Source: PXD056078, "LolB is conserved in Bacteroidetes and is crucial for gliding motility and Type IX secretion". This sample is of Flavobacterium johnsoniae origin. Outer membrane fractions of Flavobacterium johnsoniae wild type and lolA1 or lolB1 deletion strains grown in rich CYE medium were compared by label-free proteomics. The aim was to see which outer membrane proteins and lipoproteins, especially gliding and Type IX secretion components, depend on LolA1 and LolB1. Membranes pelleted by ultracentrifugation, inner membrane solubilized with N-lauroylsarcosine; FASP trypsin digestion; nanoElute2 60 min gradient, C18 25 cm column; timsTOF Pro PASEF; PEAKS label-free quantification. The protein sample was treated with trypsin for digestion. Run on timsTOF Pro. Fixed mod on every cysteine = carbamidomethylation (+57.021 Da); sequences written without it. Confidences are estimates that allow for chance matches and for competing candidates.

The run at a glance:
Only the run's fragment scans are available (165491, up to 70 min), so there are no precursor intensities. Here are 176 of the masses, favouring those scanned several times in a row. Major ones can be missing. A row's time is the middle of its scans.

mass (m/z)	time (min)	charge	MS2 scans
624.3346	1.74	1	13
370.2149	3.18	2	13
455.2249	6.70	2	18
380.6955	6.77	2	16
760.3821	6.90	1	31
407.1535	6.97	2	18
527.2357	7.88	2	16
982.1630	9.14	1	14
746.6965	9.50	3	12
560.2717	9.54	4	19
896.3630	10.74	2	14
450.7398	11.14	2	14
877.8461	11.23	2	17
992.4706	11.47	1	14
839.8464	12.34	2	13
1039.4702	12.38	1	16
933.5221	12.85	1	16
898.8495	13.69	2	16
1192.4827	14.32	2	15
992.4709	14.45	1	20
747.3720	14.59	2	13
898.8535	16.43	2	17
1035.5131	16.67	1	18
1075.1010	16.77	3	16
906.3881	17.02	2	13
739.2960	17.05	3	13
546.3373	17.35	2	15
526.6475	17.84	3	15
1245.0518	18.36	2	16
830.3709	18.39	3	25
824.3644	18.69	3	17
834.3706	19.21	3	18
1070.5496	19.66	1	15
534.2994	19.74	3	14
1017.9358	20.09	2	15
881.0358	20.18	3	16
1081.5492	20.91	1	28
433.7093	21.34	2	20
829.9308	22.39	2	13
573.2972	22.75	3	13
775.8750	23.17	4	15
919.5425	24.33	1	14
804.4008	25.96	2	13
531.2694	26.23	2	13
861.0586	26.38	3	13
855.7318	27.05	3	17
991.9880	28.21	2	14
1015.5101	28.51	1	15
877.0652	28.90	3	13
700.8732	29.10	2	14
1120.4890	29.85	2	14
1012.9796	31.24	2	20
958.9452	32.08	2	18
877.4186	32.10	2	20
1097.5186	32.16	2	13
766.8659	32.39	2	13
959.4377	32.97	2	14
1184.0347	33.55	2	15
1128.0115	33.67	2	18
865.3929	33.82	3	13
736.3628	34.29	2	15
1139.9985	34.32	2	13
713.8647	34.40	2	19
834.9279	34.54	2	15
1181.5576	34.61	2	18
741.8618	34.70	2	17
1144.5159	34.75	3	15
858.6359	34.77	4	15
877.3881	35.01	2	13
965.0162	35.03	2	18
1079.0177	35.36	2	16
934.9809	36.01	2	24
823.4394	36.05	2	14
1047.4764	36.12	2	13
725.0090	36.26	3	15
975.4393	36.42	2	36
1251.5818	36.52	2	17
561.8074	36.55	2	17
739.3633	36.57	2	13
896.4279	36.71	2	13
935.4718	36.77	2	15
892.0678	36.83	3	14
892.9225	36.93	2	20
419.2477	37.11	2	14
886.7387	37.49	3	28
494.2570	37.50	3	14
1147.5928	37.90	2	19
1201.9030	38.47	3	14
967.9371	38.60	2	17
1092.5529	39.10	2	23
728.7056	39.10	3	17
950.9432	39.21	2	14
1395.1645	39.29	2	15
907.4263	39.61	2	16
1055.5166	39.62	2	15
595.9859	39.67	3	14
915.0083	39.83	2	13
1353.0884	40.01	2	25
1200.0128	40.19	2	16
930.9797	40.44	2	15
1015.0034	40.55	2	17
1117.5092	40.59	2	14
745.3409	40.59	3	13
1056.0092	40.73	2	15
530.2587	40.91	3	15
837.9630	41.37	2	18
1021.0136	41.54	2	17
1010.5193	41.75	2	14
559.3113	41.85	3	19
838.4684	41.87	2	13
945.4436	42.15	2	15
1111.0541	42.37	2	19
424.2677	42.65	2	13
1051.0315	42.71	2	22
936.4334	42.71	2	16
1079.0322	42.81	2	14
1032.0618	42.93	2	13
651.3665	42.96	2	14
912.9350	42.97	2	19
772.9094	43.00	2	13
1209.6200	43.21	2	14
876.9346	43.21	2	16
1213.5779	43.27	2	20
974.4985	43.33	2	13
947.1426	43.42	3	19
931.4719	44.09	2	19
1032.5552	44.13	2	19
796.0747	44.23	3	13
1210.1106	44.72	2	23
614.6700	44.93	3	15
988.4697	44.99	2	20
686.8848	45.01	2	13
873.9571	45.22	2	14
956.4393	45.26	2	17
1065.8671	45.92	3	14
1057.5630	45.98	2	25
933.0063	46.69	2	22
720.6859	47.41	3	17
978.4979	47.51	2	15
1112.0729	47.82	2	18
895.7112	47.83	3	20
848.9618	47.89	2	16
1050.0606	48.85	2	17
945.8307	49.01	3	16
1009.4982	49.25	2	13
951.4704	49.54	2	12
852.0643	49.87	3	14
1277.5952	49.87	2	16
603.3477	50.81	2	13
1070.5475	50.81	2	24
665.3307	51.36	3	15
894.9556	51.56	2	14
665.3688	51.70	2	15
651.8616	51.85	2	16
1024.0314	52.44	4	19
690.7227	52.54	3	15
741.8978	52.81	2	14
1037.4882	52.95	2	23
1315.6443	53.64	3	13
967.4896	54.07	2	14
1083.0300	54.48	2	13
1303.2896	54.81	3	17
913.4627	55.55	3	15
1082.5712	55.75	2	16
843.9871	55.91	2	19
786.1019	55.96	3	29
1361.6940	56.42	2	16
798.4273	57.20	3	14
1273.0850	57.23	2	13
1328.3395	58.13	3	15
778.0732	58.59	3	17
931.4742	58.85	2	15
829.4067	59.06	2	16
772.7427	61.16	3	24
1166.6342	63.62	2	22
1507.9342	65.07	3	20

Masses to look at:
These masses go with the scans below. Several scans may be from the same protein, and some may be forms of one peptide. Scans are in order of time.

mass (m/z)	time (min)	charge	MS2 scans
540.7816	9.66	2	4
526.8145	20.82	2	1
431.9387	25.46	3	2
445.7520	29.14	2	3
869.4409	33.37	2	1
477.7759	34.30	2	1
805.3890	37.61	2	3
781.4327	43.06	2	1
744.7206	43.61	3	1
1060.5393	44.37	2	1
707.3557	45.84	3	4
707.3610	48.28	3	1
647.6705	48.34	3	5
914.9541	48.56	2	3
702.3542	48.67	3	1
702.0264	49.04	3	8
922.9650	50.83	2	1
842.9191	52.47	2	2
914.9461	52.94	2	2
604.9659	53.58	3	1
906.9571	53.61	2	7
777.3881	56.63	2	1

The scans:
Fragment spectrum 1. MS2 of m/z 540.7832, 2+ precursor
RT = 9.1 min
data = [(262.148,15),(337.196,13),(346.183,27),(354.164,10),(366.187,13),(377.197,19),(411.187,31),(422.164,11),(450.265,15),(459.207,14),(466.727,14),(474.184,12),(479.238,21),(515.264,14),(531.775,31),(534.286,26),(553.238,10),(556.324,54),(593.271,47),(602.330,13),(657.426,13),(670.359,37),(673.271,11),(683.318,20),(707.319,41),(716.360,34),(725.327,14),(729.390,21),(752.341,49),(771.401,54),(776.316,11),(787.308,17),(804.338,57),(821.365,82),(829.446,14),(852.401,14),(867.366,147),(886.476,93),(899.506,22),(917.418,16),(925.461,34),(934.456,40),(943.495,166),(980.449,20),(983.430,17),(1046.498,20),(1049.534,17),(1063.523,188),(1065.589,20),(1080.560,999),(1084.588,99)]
Top candidate: HGGINNNNLK
Probability correct: 99%
Alternatives: -
Peaks accounted for:
- 602.330: y5
- 716.360: y6 +N
- 829.446: y7 +I
- 886.476: y8 +G
- 943.495: y9 +G
- 479.238: b5
- 593.271: b6 +N
- 707.319: b7 +N
- 354.164: b7 2+
- 821.365: b8 +N
- 411.187: b8 2+
- 934.456: b9 +L
- 804.338: b8-NH3
- 917.418: b9-NH3
- 459.207: b9-NH3 2+
- 531.775: precursor-H2O 2+
- 1080.560: precursor

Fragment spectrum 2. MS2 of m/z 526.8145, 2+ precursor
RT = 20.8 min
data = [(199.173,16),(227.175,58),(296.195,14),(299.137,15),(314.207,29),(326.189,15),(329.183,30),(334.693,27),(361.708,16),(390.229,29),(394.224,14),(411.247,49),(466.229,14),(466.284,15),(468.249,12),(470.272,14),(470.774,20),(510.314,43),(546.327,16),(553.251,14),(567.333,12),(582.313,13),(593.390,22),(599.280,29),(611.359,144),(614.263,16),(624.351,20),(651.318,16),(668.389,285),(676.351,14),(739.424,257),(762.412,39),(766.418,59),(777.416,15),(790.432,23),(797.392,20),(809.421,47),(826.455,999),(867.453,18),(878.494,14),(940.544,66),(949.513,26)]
Top candidate: LISAGTVHVR
Probability correct: 99%
Alternatives: -
Peaks accounted for:
- 411.247: y3 +HVR
- 510.314: y4 +V
- 611.359: y5 +T
- 668.389: y6 +G
- 334.693: y6 2+
- 739.424: y7 +A
- 826.455: y8 +S
- 470.272: y9 2+ +I
- 227.175: b2 +LI
- 314.207: b3 +S
- 390.229: b8 2+
- 878.494: b9 +V
- 394.224: y3-NH3
- 361.708: y7-NH3 2+
- 809.421: y8-NH3
- 296.195: b3-H2O
- 329.183: int ISAG

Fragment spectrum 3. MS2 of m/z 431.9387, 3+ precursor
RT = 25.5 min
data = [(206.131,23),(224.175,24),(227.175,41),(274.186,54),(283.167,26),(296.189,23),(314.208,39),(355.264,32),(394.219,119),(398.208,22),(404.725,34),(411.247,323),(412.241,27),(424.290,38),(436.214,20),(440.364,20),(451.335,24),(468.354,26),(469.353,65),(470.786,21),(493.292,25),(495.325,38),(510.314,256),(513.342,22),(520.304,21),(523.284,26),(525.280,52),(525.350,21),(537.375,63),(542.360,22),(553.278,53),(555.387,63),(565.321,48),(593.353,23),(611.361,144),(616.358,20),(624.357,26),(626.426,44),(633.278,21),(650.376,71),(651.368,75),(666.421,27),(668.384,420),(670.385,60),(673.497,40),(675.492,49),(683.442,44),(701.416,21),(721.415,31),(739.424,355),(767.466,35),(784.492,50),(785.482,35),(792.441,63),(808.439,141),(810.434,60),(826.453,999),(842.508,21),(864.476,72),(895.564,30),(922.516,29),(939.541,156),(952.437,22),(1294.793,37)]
Compared with scan 2, the neutral mass is about 241.18 Da heavier. The peaks in common include that scan's y3, y4, y5, y6, y7 and y8. Moved by the same mass: that scan's b2 to 468.354 (b4 here), b3 to 555.387 (b5 here).
Top candidate: KLLISAGTVHVR
Probability correct: 99%
Alternatives: -
Peaks accounted for:
- 274.186: y2 +VR
- 411.247: y3 +H
- 510.314: y4 +V
- 611.361: y5 +T
- 668.384: y6 +G
- 739.424: y7 +A
- 826.453: y8 +S
- 939.541: y9 +I
- 468.354: b4
- 555.387: b5 +S
- 626.426: b6 +A
- 683.442: b7 +G
- 784.492: b8 +T
- 394.219: y3-NH3
- 493.292: y4-NH3
- 593.353: y5-H2O
- 650.376: y6-H2O
- 721.415: y7-H2O
- 808.439: y8-H2O
- 404.725: y8-H2O 2+
- 922.516: y9-NH3
- 224.175: b2-H2O
- 537.375: b5-H2O
- 666.421: b7-NH3
- 767.466: b8-NH3
- 227.175: int LL
- 314.208: int LIS

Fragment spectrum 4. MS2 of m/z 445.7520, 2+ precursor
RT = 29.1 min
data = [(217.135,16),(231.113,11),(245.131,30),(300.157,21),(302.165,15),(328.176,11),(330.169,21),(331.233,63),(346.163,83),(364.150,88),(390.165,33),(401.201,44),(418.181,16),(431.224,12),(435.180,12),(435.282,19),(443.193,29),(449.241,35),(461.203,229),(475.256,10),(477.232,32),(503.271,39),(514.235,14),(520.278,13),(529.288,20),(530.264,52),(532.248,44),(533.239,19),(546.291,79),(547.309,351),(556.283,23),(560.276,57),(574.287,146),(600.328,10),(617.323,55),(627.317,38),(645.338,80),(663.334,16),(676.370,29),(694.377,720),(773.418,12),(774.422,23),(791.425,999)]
Top candidate: VPFTDIAK
Probability correct: 99%
Alternatives: -
Peaks accounted for:
- 331.233: y3 +IAK
- 547.309: y5 +TD
- 694.377: y6 +F
- 791.425: y7 +P
- 560.276: b5
- 529.288: y5-H2O
- 676.370: y6-H2O
- 773.418: y7-H2O
- 300.157: int DIA
- 364.150: int FTD
- 401.201: int TDIA
- 461.203: int PFTD
- 477.232: int FTDI
- 574.287: int PFTDI

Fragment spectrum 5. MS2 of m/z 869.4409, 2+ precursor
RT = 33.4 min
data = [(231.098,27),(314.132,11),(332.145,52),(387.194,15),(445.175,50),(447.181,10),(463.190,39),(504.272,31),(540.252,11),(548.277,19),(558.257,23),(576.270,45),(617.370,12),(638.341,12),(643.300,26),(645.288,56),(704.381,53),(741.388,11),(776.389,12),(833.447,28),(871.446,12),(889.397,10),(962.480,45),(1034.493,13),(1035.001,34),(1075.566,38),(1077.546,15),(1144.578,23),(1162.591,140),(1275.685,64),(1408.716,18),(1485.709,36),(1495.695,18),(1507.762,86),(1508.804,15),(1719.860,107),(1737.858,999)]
Top candidate: TETMISLEESINDKK
Probability correct: 99%
Alternatives: -
Peaks accounted for:
- 504.272: y4
- 617.370: y5 +I
- 704.381: y6 +S
- 833.447: y7 +E
- 962.480: y8 +E
- 1075.566: y9 +L
- 1162.591: y10 +S
- 1275.685: y11 +I
- 638.341: y11 2+
- 1507.762: y13 +TM
- 231.098: b2 +TE
- 332.145: b3 +T
- 463.190: b4 +M
- 576.270: b5 +I
- 776.389: b7 +SL
- 1144.578: y10-H2O
- 314.132: b3-H2O
- 445.175: b4-H2O
- 558.257: b5-H2O
- 645.288: b6-H2O
- 548.277: a5
- 1737.858: precursor

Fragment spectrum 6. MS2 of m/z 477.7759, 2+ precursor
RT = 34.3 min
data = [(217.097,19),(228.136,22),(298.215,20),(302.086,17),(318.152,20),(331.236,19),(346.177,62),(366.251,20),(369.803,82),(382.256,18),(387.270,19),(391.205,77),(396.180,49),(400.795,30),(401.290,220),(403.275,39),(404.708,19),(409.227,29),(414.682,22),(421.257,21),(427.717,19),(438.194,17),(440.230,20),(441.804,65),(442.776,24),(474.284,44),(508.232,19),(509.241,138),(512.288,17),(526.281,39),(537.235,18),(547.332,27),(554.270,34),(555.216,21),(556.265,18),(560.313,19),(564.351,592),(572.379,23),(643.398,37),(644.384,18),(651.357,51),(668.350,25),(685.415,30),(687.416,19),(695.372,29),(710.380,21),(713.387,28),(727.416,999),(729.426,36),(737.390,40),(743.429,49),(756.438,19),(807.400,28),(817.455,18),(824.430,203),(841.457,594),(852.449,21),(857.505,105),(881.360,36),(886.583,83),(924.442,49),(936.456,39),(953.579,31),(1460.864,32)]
Top candidate: LNYYIIR
Probability correct: 99%
Alternatives: -
Peaks accounted for:
- 401.290: y3 +IIR
- 564.351: y4 +Y
- 727.416: y5 +Y
- 841.457: y6 +N
- 228.136: b2 +LN
- 391.205: b3 +Y
- 554.270: b4 +Y
- 547.332: y4-NH3
- 710.380: y5-NH3
- 824.430: y6-NH3
- 537.235: b4-NH3

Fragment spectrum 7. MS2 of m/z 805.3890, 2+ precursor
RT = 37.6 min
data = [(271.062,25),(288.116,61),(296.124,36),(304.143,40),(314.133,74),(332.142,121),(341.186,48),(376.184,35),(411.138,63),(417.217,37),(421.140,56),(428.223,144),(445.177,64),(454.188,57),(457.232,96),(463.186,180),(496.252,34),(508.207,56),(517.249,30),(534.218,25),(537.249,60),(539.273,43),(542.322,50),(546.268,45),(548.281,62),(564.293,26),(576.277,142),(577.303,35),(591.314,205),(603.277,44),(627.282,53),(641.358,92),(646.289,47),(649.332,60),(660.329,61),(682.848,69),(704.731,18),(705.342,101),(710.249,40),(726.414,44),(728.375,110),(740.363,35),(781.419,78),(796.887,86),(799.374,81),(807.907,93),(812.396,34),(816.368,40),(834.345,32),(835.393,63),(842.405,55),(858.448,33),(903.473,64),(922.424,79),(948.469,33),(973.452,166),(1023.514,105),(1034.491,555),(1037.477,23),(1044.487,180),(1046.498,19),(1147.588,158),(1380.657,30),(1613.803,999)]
Compared with scan 5, this peptide measures about 128.10 Da lighter. Recurring here: that scan's b3, b4 and b5. Moved by the same mass: that scan's y7 to 705.342 (y6 here), y11 to 1147.588 (y10 here).
Top candidate: TETMISLEESINDK
Probability correct: 90%
Alternatives: -
Peaks accounted for:
- 376.184: y3 +NDK
- 705.342: y6 +ESI
- 1147.588: y10
- 332.142: b3 +TET
- 463.186: b4 +M
- 576.277: b5 +I
- 1034.491: b9
- 816.368: y7-H2O
- 314.133: b3-H2O
- 445.177: b4-H2O
- 548.281: a5
- 796.887: precursor-NH3 2+

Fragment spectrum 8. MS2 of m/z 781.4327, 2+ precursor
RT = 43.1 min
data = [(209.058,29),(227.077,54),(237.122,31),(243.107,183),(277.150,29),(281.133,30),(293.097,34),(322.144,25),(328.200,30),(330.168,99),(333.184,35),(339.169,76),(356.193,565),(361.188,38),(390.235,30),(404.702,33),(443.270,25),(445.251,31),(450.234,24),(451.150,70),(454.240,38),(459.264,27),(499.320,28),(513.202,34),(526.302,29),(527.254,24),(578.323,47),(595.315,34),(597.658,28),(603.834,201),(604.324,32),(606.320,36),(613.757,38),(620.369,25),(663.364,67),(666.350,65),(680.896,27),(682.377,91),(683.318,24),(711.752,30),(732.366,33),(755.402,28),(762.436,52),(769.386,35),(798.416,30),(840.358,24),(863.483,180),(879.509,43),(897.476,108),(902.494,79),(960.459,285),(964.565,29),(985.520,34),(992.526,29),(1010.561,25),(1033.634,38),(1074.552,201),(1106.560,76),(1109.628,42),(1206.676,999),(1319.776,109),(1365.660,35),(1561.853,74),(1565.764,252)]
Top candidate: NQIPFVTVASVTTGK
Probability correct: 85%
Alternatives: -
Peaks accounted for:
- 663.364: y7
- 762.436: y8 +V
- 863.483: y9 +T
- 1109.628: y11 +FV
- 1206.676: y12 +P
- 603.834: y12 2+
- 1319.776: y13 +I
- 243.107: b2 +NQ
- 356.193: b3 +I
- 595.315: y12-NH3 2+
- 339.169: b3-NH3
- 328.200: a3
- 1561.853: precursor

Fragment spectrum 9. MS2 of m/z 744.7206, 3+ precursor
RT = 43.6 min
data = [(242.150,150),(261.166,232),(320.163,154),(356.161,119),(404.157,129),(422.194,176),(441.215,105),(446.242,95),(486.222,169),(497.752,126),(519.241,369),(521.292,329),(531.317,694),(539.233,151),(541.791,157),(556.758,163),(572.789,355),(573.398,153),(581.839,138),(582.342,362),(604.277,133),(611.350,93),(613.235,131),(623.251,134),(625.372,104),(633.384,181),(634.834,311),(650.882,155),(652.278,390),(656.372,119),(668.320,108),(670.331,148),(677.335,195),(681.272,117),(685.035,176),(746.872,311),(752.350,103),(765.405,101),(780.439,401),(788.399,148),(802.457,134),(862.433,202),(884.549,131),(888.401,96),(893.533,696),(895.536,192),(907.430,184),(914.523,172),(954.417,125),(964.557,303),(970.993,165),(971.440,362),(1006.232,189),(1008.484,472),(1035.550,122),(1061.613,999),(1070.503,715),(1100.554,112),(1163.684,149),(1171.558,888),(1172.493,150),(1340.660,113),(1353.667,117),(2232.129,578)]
Top candidate: YKGDGMYVGVTPALFINMKK
Probability correct: 90%
Alternatives: -
Peaks accounted for:
- 633.384: y5
- 780.439: y6 +F
- 893.533: y7 +L
- 964.557: y8 +A
- 1061.613: y9 +P
- 531.317: y9 2+
- 581.839: y10 2+ +T
- 970.993: y18 2+
- 652.278: b6
- 971.440: b9 +YVG
- 486.222: b9 2+
- 1070.503: b10 +V
- 1171.558: b11 +T
- 670.331: b13 2+ +PA
- 650.882: y12-H2O 2+
- 954.417: b9-NH3
- 320.163: int YVG

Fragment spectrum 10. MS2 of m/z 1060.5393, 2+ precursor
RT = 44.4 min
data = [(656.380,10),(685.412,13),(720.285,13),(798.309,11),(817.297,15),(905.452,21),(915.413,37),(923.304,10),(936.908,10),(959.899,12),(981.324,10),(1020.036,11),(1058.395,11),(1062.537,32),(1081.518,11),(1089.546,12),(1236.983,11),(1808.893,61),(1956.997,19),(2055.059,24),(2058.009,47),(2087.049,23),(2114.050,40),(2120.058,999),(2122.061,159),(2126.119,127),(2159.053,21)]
Top candidate: YKGDGMYVGVTPALFINM[+15.9949]K
Probability correct: 40%
Alternatives: YKGDGM[+15.9949]YVGVTPALFINMK, 20%
The peaks do not settle the modification site.
Peaks accounted for (first sequence):
- 1956.997: y18
- 798.309: b7-NH3
- 1808.893: b17-H2O
- 905.452: b17-NH3 2+
- 2120.058: precursor

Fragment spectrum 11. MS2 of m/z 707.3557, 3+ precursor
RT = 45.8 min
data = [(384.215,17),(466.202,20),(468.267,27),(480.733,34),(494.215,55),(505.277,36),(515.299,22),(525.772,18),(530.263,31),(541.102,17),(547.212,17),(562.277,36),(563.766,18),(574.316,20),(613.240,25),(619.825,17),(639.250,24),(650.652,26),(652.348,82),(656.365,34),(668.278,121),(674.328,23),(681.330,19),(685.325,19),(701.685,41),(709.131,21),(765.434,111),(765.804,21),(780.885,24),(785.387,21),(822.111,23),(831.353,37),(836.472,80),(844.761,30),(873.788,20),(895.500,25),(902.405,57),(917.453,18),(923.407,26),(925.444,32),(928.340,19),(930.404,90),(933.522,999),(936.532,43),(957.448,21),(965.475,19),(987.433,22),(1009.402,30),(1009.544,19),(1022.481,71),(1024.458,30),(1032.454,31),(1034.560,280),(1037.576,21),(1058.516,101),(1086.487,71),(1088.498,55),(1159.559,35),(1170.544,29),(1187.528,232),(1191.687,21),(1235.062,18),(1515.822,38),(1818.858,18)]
Top candidate: YKGDGM[+15.9949]YVGVTPALFINMK
Probability correct: 99%
Alternatives: -
Peaks accounted for:
- 505.277: y4
- 652.348: y5 +F
- 765.434: y6 +L
- 836.472: y7 +A
- 933.522: y8 +P
- 1034.560: y9 +T
- 668.278: b6
- 930.404: b8 +YV
- 987.433: b9 +G
- 494.215: b9 2+
- 1086.487: b10 +V
- 1187.528: b11 +T
- 902.405: a8
- 701.685: precursor-NH3 3+

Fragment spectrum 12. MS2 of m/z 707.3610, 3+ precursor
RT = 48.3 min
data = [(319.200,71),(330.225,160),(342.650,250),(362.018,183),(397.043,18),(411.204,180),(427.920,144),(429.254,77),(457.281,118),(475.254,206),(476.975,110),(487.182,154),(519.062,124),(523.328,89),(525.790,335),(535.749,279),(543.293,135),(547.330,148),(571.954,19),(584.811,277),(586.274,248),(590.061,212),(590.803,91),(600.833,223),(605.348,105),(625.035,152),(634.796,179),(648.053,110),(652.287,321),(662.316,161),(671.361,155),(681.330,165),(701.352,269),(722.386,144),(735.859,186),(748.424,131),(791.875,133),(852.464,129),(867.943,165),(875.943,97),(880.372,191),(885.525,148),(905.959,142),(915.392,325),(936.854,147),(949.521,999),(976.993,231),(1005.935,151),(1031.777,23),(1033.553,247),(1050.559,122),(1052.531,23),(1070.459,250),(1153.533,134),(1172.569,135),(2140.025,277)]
Against scan 9, this peptide measures about 112.08 Da lighter. The peaks in common include that scan's b6. Moved by the same mass, divided by the ion's charge: that scan's y8 to 852.464 (y7 here), y9 to 949.521 (y8 here), y10 2+ to 525.790 (y9 2+ here).
Top candidate: YKGDGMYVGVTPALFINM[+15.9949]K
Probability correct: 60%
Alternatives: -
Peaks accounted for:
- 852.464: y7
- 949.521: y8 +P
- 475.254: y8 2+
- 1050.559: y9 +T
- 525.790: y9 2+
- 652.287: b6
- 535.749: b10 2+
- 586.274: b11 2+ +T
- 634.796: b12 2+ +P
- 1033.553: y9-NH3
- 905.959: y17-H2O 2+
- 1153.533: b11-H2O
- 791.875: b15-NH3 2+
- 701.352: precursor-H2O 3+

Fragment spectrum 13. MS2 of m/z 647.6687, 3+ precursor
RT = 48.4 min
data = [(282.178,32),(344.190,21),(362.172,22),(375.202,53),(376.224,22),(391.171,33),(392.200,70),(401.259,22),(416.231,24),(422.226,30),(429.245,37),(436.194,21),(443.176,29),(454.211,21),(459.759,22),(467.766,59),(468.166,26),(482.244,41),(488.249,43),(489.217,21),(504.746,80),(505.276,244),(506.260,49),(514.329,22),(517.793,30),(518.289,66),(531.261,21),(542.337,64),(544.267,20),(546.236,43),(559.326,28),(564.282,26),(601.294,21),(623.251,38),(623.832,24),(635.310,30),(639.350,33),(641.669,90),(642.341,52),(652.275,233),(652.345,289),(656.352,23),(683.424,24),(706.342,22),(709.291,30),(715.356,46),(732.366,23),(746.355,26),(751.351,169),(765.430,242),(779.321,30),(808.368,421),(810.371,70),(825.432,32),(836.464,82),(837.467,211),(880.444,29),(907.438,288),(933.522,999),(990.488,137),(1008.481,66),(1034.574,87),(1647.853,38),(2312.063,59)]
Against scan 11, the neutral mass is about 179.06 Da lighter. The peaks in common include scan 11's y4, y5, y6, y7, y8 and y9. Shifted by that mass: that scan's b6 to 489.217 (b5 here), b8 to 751.351 (b7 here), b9 to 808.368 (b8 here), b10 to 907.438 (b9 here), b11 to 1008.481 (b10 here).
Top candidate: KGDGMYVGVTPALFINMK
Probability correct: 99%
Alternatives: -
Peaks accounted for:
- 392.200: y3 +NMK
- 505.276: y4 +I
- 652.345: y5 +F
- 765.430: y6 +L
- 836.464: y7 +A
- 933.522: y8 +P
- 1034.574: y9 +T
- 517.793: y9 2+
- 489.217: b5
- 652.275: b6 +Y
- 751.351: b7 +V
- 808.368: b8 +G
- 907.438: b9 +V
- 1008.481: b10 +T
- 504.746: b10 2+
- 488.249: y4-NH3
- 635.310: y5-NH3
- 990.488: b10-H2O
- 544.267: b11-H2O 2+
- 641.669: precursor-H2O 3+
- 375.202: int FIN
- 542.337: int PALFI

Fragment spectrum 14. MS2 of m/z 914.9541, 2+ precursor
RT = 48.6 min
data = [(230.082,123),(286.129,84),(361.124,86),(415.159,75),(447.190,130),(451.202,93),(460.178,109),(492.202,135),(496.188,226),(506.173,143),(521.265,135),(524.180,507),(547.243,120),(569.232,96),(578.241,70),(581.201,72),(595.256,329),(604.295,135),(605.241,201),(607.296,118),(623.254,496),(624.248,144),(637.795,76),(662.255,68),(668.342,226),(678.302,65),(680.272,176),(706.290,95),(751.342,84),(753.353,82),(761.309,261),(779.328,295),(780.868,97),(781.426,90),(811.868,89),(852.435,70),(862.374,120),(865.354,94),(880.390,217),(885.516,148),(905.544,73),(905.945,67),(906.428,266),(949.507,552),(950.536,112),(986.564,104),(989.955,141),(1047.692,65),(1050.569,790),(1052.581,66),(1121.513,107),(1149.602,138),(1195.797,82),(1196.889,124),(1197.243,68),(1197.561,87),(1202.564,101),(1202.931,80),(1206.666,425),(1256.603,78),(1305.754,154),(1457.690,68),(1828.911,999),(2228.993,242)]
Top candidate: GDGMYVGVTPALFINM[+15.9949]K
Probability correct: 99%
Alternatives: -
Peaks accounted for:
- 521.265: y4
- 668.342: y5 +F
- 781.426: y6 +L
- 949.507: y8 +PA
- 1050.569: y9 +T
- 1206.666: y11 +GV
- 361.124: b4
- 524.180: b5 +Y
- 623.254: b6 +V
- 680.272: b7 +G
- 779.328: b8 +V
- 880.390: b9 +T
- 885.516: y8-CH4SO
- 986.564: y9-CH4SO
- 506.173: b5-H2O
- 605.241: b6-H2O
- 662.255: b7-H2O
- 862.374: b9-H2O
- 496.188: a5
- 595.256: a6
- 751.342: a8
- 905.945: precursor-H2O 2+
- 906.428: precursor-NH3 2+
- 451.202: int GMYV

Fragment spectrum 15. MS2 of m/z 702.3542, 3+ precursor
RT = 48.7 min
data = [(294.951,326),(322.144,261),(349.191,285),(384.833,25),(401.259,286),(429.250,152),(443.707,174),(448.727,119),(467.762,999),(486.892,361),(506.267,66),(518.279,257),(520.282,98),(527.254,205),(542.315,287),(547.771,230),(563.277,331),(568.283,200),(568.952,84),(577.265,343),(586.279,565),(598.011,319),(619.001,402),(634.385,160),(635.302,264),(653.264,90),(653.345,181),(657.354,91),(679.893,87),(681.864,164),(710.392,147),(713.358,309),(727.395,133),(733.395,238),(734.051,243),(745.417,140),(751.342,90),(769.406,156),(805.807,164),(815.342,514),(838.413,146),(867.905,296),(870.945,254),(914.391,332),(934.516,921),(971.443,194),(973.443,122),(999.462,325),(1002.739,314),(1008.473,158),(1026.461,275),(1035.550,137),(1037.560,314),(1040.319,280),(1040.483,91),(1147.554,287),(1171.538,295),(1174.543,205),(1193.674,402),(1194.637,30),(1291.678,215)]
Relative to scan 9, this peptide measures about 127.10 Da lighter. Shared peaks include scan 9's b9 and b11. Shifted by that mass, divided by the ion's charge: that scan's y6 to 653.345 (y5 here), y9 to 934.516 (y8 here), y9 2+ to 467.762 (y8 2+ here), y10 2+ to 518.279 (y9 2+ here).
Top candidate: YKGDGMYVGVTPALFIN[+0.9840]MK
Probability correct: 85%
Alternatives: -
Peaks accounted for:
- 506.267: y4
- 653.345: y5 +F
- 934.516: y8 +PAL
- 467.762: y8 2+
- 1035.550: y9 +T
- 518.279: y9 2+
- 727.395: y13 2+
- 349.191: b3 +YKG
- 815.342: b7
- 914.391: b8 +V
- 971.443: b9 +G
- 1171.538: b11 +VT
- 586.279: b11 2+
- 577.265: b11-H2O 2+
- 429.250: int PALF

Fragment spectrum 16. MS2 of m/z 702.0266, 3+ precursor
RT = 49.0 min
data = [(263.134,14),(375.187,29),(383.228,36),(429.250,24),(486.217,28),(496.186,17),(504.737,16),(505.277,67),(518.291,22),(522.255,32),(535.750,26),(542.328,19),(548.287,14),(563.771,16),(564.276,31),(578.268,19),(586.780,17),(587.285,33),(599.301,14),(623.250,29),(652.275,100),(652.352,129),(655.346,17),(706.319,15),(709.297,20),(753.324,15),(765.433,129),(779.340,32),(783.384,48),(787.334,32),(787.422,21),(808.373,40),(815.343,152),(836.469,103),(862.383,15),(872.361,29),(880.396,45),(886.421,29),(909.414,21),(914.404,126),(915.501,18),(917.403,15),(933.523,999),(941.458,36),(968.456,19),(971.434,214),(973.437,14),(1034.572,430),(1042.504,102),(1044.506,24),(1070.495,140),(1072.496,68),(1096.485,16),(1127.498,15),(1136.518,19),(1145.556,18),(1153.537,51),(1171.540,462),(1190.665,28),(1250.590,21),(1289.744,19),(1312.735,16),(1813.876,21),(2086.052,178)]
Compared with scan 15, this peptide measures about 0.98 Da lighter. Recurring here: scan 15's b7, b8, b9 and b11. Moved by the same mass: scan 15's y4 to 505.277, y5 to 652.352, y8 to 933.523, y9 to 1034.572.
Top candidate: YKGDGMYVGVTPALFINMK
Probability correct: 99%
Alternatives: -
Peaks accounted for:
- 505.277: y4
- 652.352: y5 +F
- 765.433: y6 +L
- 836.469: y7 +A
- 933.523: y8 +P
- 1034.572: y9 +T
- 1190.665: y11 +GV
- 1289.744: y12 +V
- 652.275: b6
- 815.343: b7 +Y
- 914.404: b8 +V
- 971.434: b9 +G
- 486.217: b9 2+
- 1070.495: b10 +V
- 535.750: b10 2+
- 1171.540: b11 +T
- 1153.537: b11-H2O
- 1250.590: b12-H2O
- 1042.504: a10
- 383.228: int TPAL
- 429.250: int PALF

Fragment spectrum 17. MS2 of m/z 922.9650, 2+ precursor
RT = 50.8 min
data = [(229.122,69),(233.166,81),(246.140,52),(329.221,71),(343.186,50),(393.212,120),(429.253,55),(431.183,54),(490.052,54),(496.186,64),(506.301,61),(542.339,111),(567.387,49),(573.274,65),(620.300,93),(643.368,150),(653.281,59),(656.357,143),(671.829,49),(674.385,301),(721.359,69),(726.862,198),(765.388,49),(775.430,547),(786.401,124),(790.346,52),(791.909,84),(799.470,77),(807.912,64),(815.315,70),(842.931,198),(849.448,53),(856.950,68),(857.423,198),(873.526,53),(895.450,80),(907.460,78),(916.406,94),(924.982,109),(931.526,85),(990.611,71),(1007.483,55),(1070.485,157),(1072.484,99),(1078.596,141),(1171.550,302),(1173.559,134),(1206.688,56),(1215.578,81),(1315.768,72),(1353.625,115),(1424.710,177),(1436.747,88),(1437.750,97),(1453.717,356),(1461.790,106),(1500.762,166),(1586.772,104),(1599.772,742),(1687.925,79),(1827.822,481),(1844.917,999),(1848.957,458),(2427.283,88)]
Compared with scan 16, this peptide measures about 259.14 Da lighter. Recurring here: that scan's b10 and b11. Moved by the same mass: scan 16's y4 to 246.140 (y2 here), y5 to 393.212 (y3 here), y6 to 506.301 (y4 here), y8 to 674.385 (y6 here), y9 to 775.430 (y7 here).
Top candidate: YKGDGMYVGVTPALFIN
Probability correct: 85%
Alternatives: -
Peaks accounted for:
- 246.140: y2 +IN
- 393.212: y3 +F
- 506.301: y4 +L
- 674.385: y6 +PA
- 775.430: y7 +T
- 931.526: y9 +GV
- 1070.485: b10
- 1171.550: b11 +T
- 726.862: b14 2+ +PAL
- 1599.772: b15 +F
- 856.950: b16 2+ +I
- 229.122: y2-NH3
- 1844.917: precursor

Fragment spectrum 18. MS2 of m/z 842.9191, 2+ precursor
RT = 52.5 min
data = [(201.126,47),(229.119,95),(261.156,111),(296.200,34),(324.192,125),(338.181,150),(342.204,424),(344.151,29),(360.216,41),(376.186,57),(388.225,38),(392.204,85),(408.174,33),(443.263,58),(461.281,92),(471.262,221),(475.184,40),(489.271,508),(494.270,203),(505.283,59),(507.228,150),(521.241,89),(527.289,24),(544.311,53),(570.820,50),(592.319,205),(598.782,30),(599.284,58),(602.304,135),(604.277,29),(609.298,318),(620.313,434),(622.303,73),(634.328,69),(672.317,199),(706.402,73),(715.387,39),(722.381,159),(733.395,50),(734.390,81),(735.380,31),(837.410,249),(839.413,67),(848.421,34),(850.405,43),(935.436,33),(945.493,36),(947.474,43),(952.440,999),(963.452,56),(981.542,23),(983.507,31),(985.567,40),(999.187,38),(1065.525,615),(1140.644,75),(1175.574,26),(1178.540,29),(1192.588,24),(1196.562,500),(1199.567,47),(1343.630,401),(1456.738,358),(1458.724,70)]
Top candidate: EVIFMIDDIDGVYR
Probability correct: 99%
Alternatives: -
Peaks accounted for:
- 338.181: y2 +YR
- 494.270: y4 +GV
- 609.298: y5 +D
- 722.381: y6 +I
- 837.410: y7 +D
- 952.440: y8 +D
- 1065.525: y9 +I
- 1196.562: y10 +M
- 598.782: y10 2+
- 1343.630: y11 +F
- 672.317: y11 2+
- 1456.738: y12 +I
- 229.119: b2 +EV
- 342.204: b3 +I
- 489.271: b4 +F
- 620.313: b5 +M
- 733.395: b6 +I
- 848.421: b7 +D
- 963.452: b8 +D
- 1178.540: y10-H2O
- 324.192: b3-H2O
- 471.262: b4-H2O
- 602.304: b5-H2O
- 715.387: b6-H2O
- 201.126: a2
- 592.319: a5
- 475.184: int MIDD
- 505.283: int IFMI
- 507.228: int FMID

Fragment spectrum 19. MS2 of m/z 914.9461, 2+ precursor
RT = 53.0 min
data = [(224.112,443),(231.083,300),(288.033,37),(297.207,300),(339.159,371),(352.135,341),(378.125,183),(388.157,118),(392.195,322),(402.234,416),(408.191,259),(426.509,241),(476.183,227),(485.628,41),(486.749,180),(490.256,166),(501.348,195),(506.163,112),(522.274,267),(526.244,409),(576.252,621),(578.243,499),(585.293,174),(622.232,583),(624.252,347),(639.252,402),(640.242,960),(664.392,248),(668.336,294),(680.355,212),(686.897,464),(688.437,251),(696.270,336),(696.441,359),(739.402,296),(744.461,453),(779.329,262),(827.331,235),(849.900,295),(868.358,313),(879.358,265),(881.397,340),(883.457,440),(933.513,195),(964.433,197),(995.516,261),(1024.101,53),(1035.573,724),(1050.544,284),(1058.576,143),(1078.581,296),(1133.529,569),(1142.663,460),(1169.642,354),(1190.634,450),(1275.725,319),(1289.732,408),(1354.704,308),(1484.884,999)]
Relative to scan 11, the neutral mass is about 291.17 Da lighter. Shared peaks include scan 11's y8. Shifted by that mass: that scan's b8 to 639.252 (b6 here), b9 to 696.270 (b7 here).
Top candidate: GDGM[+15.9949]YVGVTPALFINMK
Probability correct: 90%
Alternatives: -
Peaks accounted for:
- 392.195: y3 +NMK
- 933.513: y8
- 1289.732: y12
- 639.252: b6
- 696.270: b7 +G

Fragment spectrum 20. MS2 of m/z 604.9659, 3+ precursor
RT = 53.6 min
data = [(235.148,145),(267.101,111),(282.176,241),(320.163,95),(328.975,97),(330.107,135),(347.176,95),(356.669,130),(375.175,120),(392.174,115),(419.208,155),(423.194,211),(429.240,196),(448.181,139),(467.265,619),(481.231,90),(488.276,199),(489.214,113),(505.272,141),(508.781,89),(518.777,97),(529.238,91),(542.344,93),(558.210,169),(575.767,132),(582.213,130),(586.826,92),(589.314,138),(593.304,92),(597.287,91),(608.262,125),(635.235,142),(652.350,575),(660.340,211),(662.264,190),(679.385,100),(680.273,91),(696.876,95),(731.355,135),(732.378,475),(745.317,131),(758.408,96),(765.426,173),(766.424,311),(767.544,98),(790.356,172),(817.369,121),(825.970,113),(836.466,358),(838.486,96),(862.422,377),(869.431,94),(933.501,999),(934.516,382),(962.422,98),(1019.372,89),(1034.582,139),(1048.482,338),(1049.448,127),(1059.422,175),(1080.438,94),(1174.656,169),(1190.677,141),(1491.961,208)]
Against scan 13, the neutral mass is about 128.11 Da lighter. Shared peaks include scan 13's y4, y5, y6, y7 and y9. Moved by the same mass: scan 13's b8 to 680.273 (b7 here).
Top candidate: GDGMYVGVTPALFINMK
Probability correct: 90%
Alternatives: -
Peaks accounted for:
- 505.272: y4
- 652.350: y5 +F
- 765.426: y6 +L
- 836.466: y7 +A
- 467.265: y8 2+ +P
- 1034.582: y9 +T
- 1190.677: y11 +GV
- 680.273: b7
- 1048.482: b11
- 375.175: y3-NH3
- 508.781: y9-H2O 2+
- 586.826: y11-H2O 2+
- 869.431: y16-H2O 2+
- 662.264: b7-H2O
- 320.163: int YVG

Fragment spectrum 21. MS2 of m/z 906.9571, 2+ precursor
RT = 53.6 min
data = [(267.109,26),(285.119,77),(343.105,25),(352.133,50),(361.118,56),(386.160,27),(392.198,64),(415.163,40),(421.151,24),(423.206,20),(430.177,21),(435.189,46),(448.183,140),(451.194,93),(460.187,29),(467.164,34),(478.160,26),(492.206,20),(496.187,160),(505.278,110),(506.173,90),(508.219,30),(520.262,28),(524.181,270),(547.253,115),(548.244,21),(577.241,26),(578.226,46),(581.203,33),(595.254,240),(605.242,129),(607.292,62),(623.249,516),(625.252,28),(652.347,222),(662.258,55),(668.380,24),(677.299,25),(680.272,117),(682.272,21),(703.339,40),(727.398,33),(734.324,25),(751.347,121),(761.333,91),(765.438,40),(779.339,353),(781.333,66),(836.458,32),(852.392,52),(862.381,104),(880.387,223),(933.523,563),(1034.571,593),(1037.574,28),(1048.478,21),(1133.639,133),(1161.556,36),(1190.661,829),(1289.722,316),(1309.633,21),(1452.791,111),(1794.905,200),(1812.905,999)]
Same neutral mass as scan 20, at another charge and at about the same time. Shared peaks include scan 20's b7, b11, y4, y5, y6, y9 and y11.
Top candidate: GDGMYVGVTPALFINMK
Probability correct: 99%
Alternatives: -
Peaks accounted for:
- 392.198: y3 +NMK
- 505.278: y4 +I
- 652.347: y5 +F
- 765.438: y6 +L
- 933.523: y8 +PA
- 1034.571: y9 +T
- 1133.639: y10 +V
- 1190.661: y11 +G
- 1289.722: y12 +V
- 1452.791: y13 +Y
- 361.118: b4
- 524.181: b5 +Y
- 623.249: b6 +V
- 680.272: b7 +G
- 779.339: b8 +V
- 880.387: b9 +T
- 1048.478: b11 +PA
- 1161.556: b12 +L
- 343.105: b4-H2O
- 506.173: b5-H2O
- 605.242: b6-H2O
- 662.258: b7-H2O
- 761.333: b8-H2O
- 862.381: b9-H2O
- 496.187: a5
- 595.254: a6
- 751.347: a8
- 852.392: a9
- 1812.905: precursor
- 352.133: int GMY

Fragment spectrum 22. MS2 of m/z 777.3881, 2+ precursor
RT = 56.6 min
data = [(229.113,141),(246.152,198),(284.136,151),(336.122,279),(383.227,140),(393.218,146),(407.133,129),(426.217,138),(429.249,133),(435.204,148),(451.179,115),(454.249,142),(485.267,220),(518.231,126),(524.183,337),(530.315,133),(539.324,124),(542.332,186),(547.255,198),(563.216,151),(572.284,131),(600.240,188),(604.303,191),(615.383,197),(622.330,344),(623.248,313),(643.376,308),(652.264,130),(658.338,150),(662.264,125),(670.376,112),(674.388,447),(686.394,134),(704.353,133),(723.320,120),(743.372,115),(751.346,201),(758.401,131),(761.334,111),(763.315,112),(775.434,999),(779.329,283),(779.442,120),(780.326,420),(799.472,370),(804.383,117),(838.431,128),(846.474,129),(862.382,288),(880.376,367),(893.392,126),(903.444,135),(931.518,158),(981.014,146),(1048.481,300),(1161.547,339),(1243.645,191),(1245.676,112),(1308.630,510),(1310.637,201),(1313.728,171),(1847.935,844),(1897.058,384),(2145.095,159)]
Against scan 21, this peptide measures about 259.14 Da lighter. The peaks in common include scan 21's b5, b6, b8, b9, b11 and b12. Moved by the same mass: that scan's y5 to 393.218 (y3 here), y8 to 674.388 (y6 here), y9 to 775.434 (y7 here), y11 to 931.518 (y9 here).
Top candidate: GDGMYVGVTPALFIN
Probability correct: 99%
Alternatives: -
Peaks accounted for:
- 393.218: y3 +FIN
- 674.388: y6 +PAL
- 775.434: y7 +T
- 931.518: y9 +GV
- 524.183: b5
- 623.248: b6 +V
- 779.329: b8 +GV
- 880.376: b9 +T
- 1048.481: b11 +PA
- 1161.547: b12 +L
- 1308.630: b13 +F
- 758.401: y7-NH3
- 662.264: b7-H2O
- 761.334: b8-H2O
- 862.382: b9-H2O
- 751.346: a8
- 383.227: int TPAL
- 429.249: int PALF
- 542.332: int PALFI

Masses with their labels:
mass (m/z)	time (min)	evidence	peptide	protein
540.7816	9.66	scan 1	HGGINNNNLK	Histidine kinase (A0A1M5ICM9)
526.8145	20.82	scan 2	LISAGTVHVR	Transcriptional regulator (A0A1B2U4Y1)
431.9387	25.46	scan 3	KLLISAGTVHVR	Transcriptional regulator (A0A1B2U4Y1)
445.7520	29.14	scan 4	VPFTDIAK	Transcriptional regulator (A0A1B2U4Y1)
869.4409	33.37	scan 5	TETMISLEESINDKK	Transcriptional regulator (A0A1B2U4Y1)
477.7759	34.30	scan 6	LNYYIIR	Histidine kinase (A0A1M5ICM9)
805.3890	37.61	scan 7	TETMISLEESINDK	Transcriptional regulator (A0A1B2U4Y1)
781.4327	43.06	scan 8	NQIPFVTVASVTTGK	Transcriptional regulator (A0A1B2U4Y1)
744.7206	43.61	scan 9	YKGDGMYVGVTPALFINMKK	Outer membrane protein beta-barrel domain-containing protein (O30488)
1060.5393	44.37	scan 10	YKGDGMYVGVTPALFINM[+15.9949]K (only a guess)	Outer membrane protein beta-barrel domain-containing protein (O30488), if the peptide is right
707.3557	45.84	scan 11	YKGDGM[+15.9949]YVGVTPALFINMK	Outer membrane protein beta-barrel domain-containing protein (O30488)
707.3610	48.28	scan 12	YKGDGMYVGVTPALFINM[+15.9949]K (uncertain)	Outer membrane protein beta-barrel domain-containing protein (O30488), if the peptide is right
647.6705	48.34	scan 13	KGDGMYVGVTPALFINMK	Outer membrane protein beta-barrel domain-containing protein (O30488)
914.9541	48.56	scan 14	GDGMYVGVTPALFINM[+15.9949]K	Outer membrane protein beta-barrel domain-containing protein (O30488)
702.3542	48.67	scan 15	YKGDGMYVGVTPALFIN[+0.9840]MK	Outer membrane protein beta-barrel domain-containing protein (O30488)
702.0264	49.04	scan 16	YKGDGMYVGVTPALFINMK	Outer membrane protein beta-barrel domain-containing protein (O30488)
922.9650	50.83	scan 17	YKGDGMYVGVTPALFIN	Outer membrane protein beta-barrel domain-containing protein (O30488)
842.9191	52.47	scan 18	EVIFMIDDIDGVYR	Transcriptional regulator (A0A1B2U4Y1)
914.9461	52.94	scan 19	GDGM[+15.9949]YVGVTPALFINMK	Outer membrane protein beta-barrel domain-containing protein (O30488)
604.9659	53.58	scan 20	GDGMYVGVTPALFINMK	Outer membrane protein beta-barrel domain-containing protein (O30488)
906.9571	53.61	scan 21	GDGMYVGVTPALFINMK	Outer membrane protein beta-barrel domain-containing protein (O30488)
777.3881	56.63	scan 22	GDGMYVGVTPALFIN	Outer membrane protein beta-barrel domain-containing protein (O30488)

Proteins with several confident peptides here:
- Scans 1 and 6: 2 peptides of Histidine kinase (SAMN05444388_10232, A0A1M5ICM9). These scans cover residues 268-277 and 335-341 of its 350 residues.
- Scans 2, 3, 4, 5, 7, 8 and 18: 7 peptides of Transcriptional regulator (BKM63_18305, A0A1B2U4Y1). These scans cover residues 23-42, 90-104 and 121-149 of its 159 residues.
- Scans 9, 11, 13, 14, 15, 16, 17, 19, 20, 21 and 22: 6 peptides of Outer membrane protein beta-barrel domain-containing protein (SAMN05444388_101417, O30488). These scans cover residues 131-150 of its 194 residues. Scans 10 and 12 may belong here too.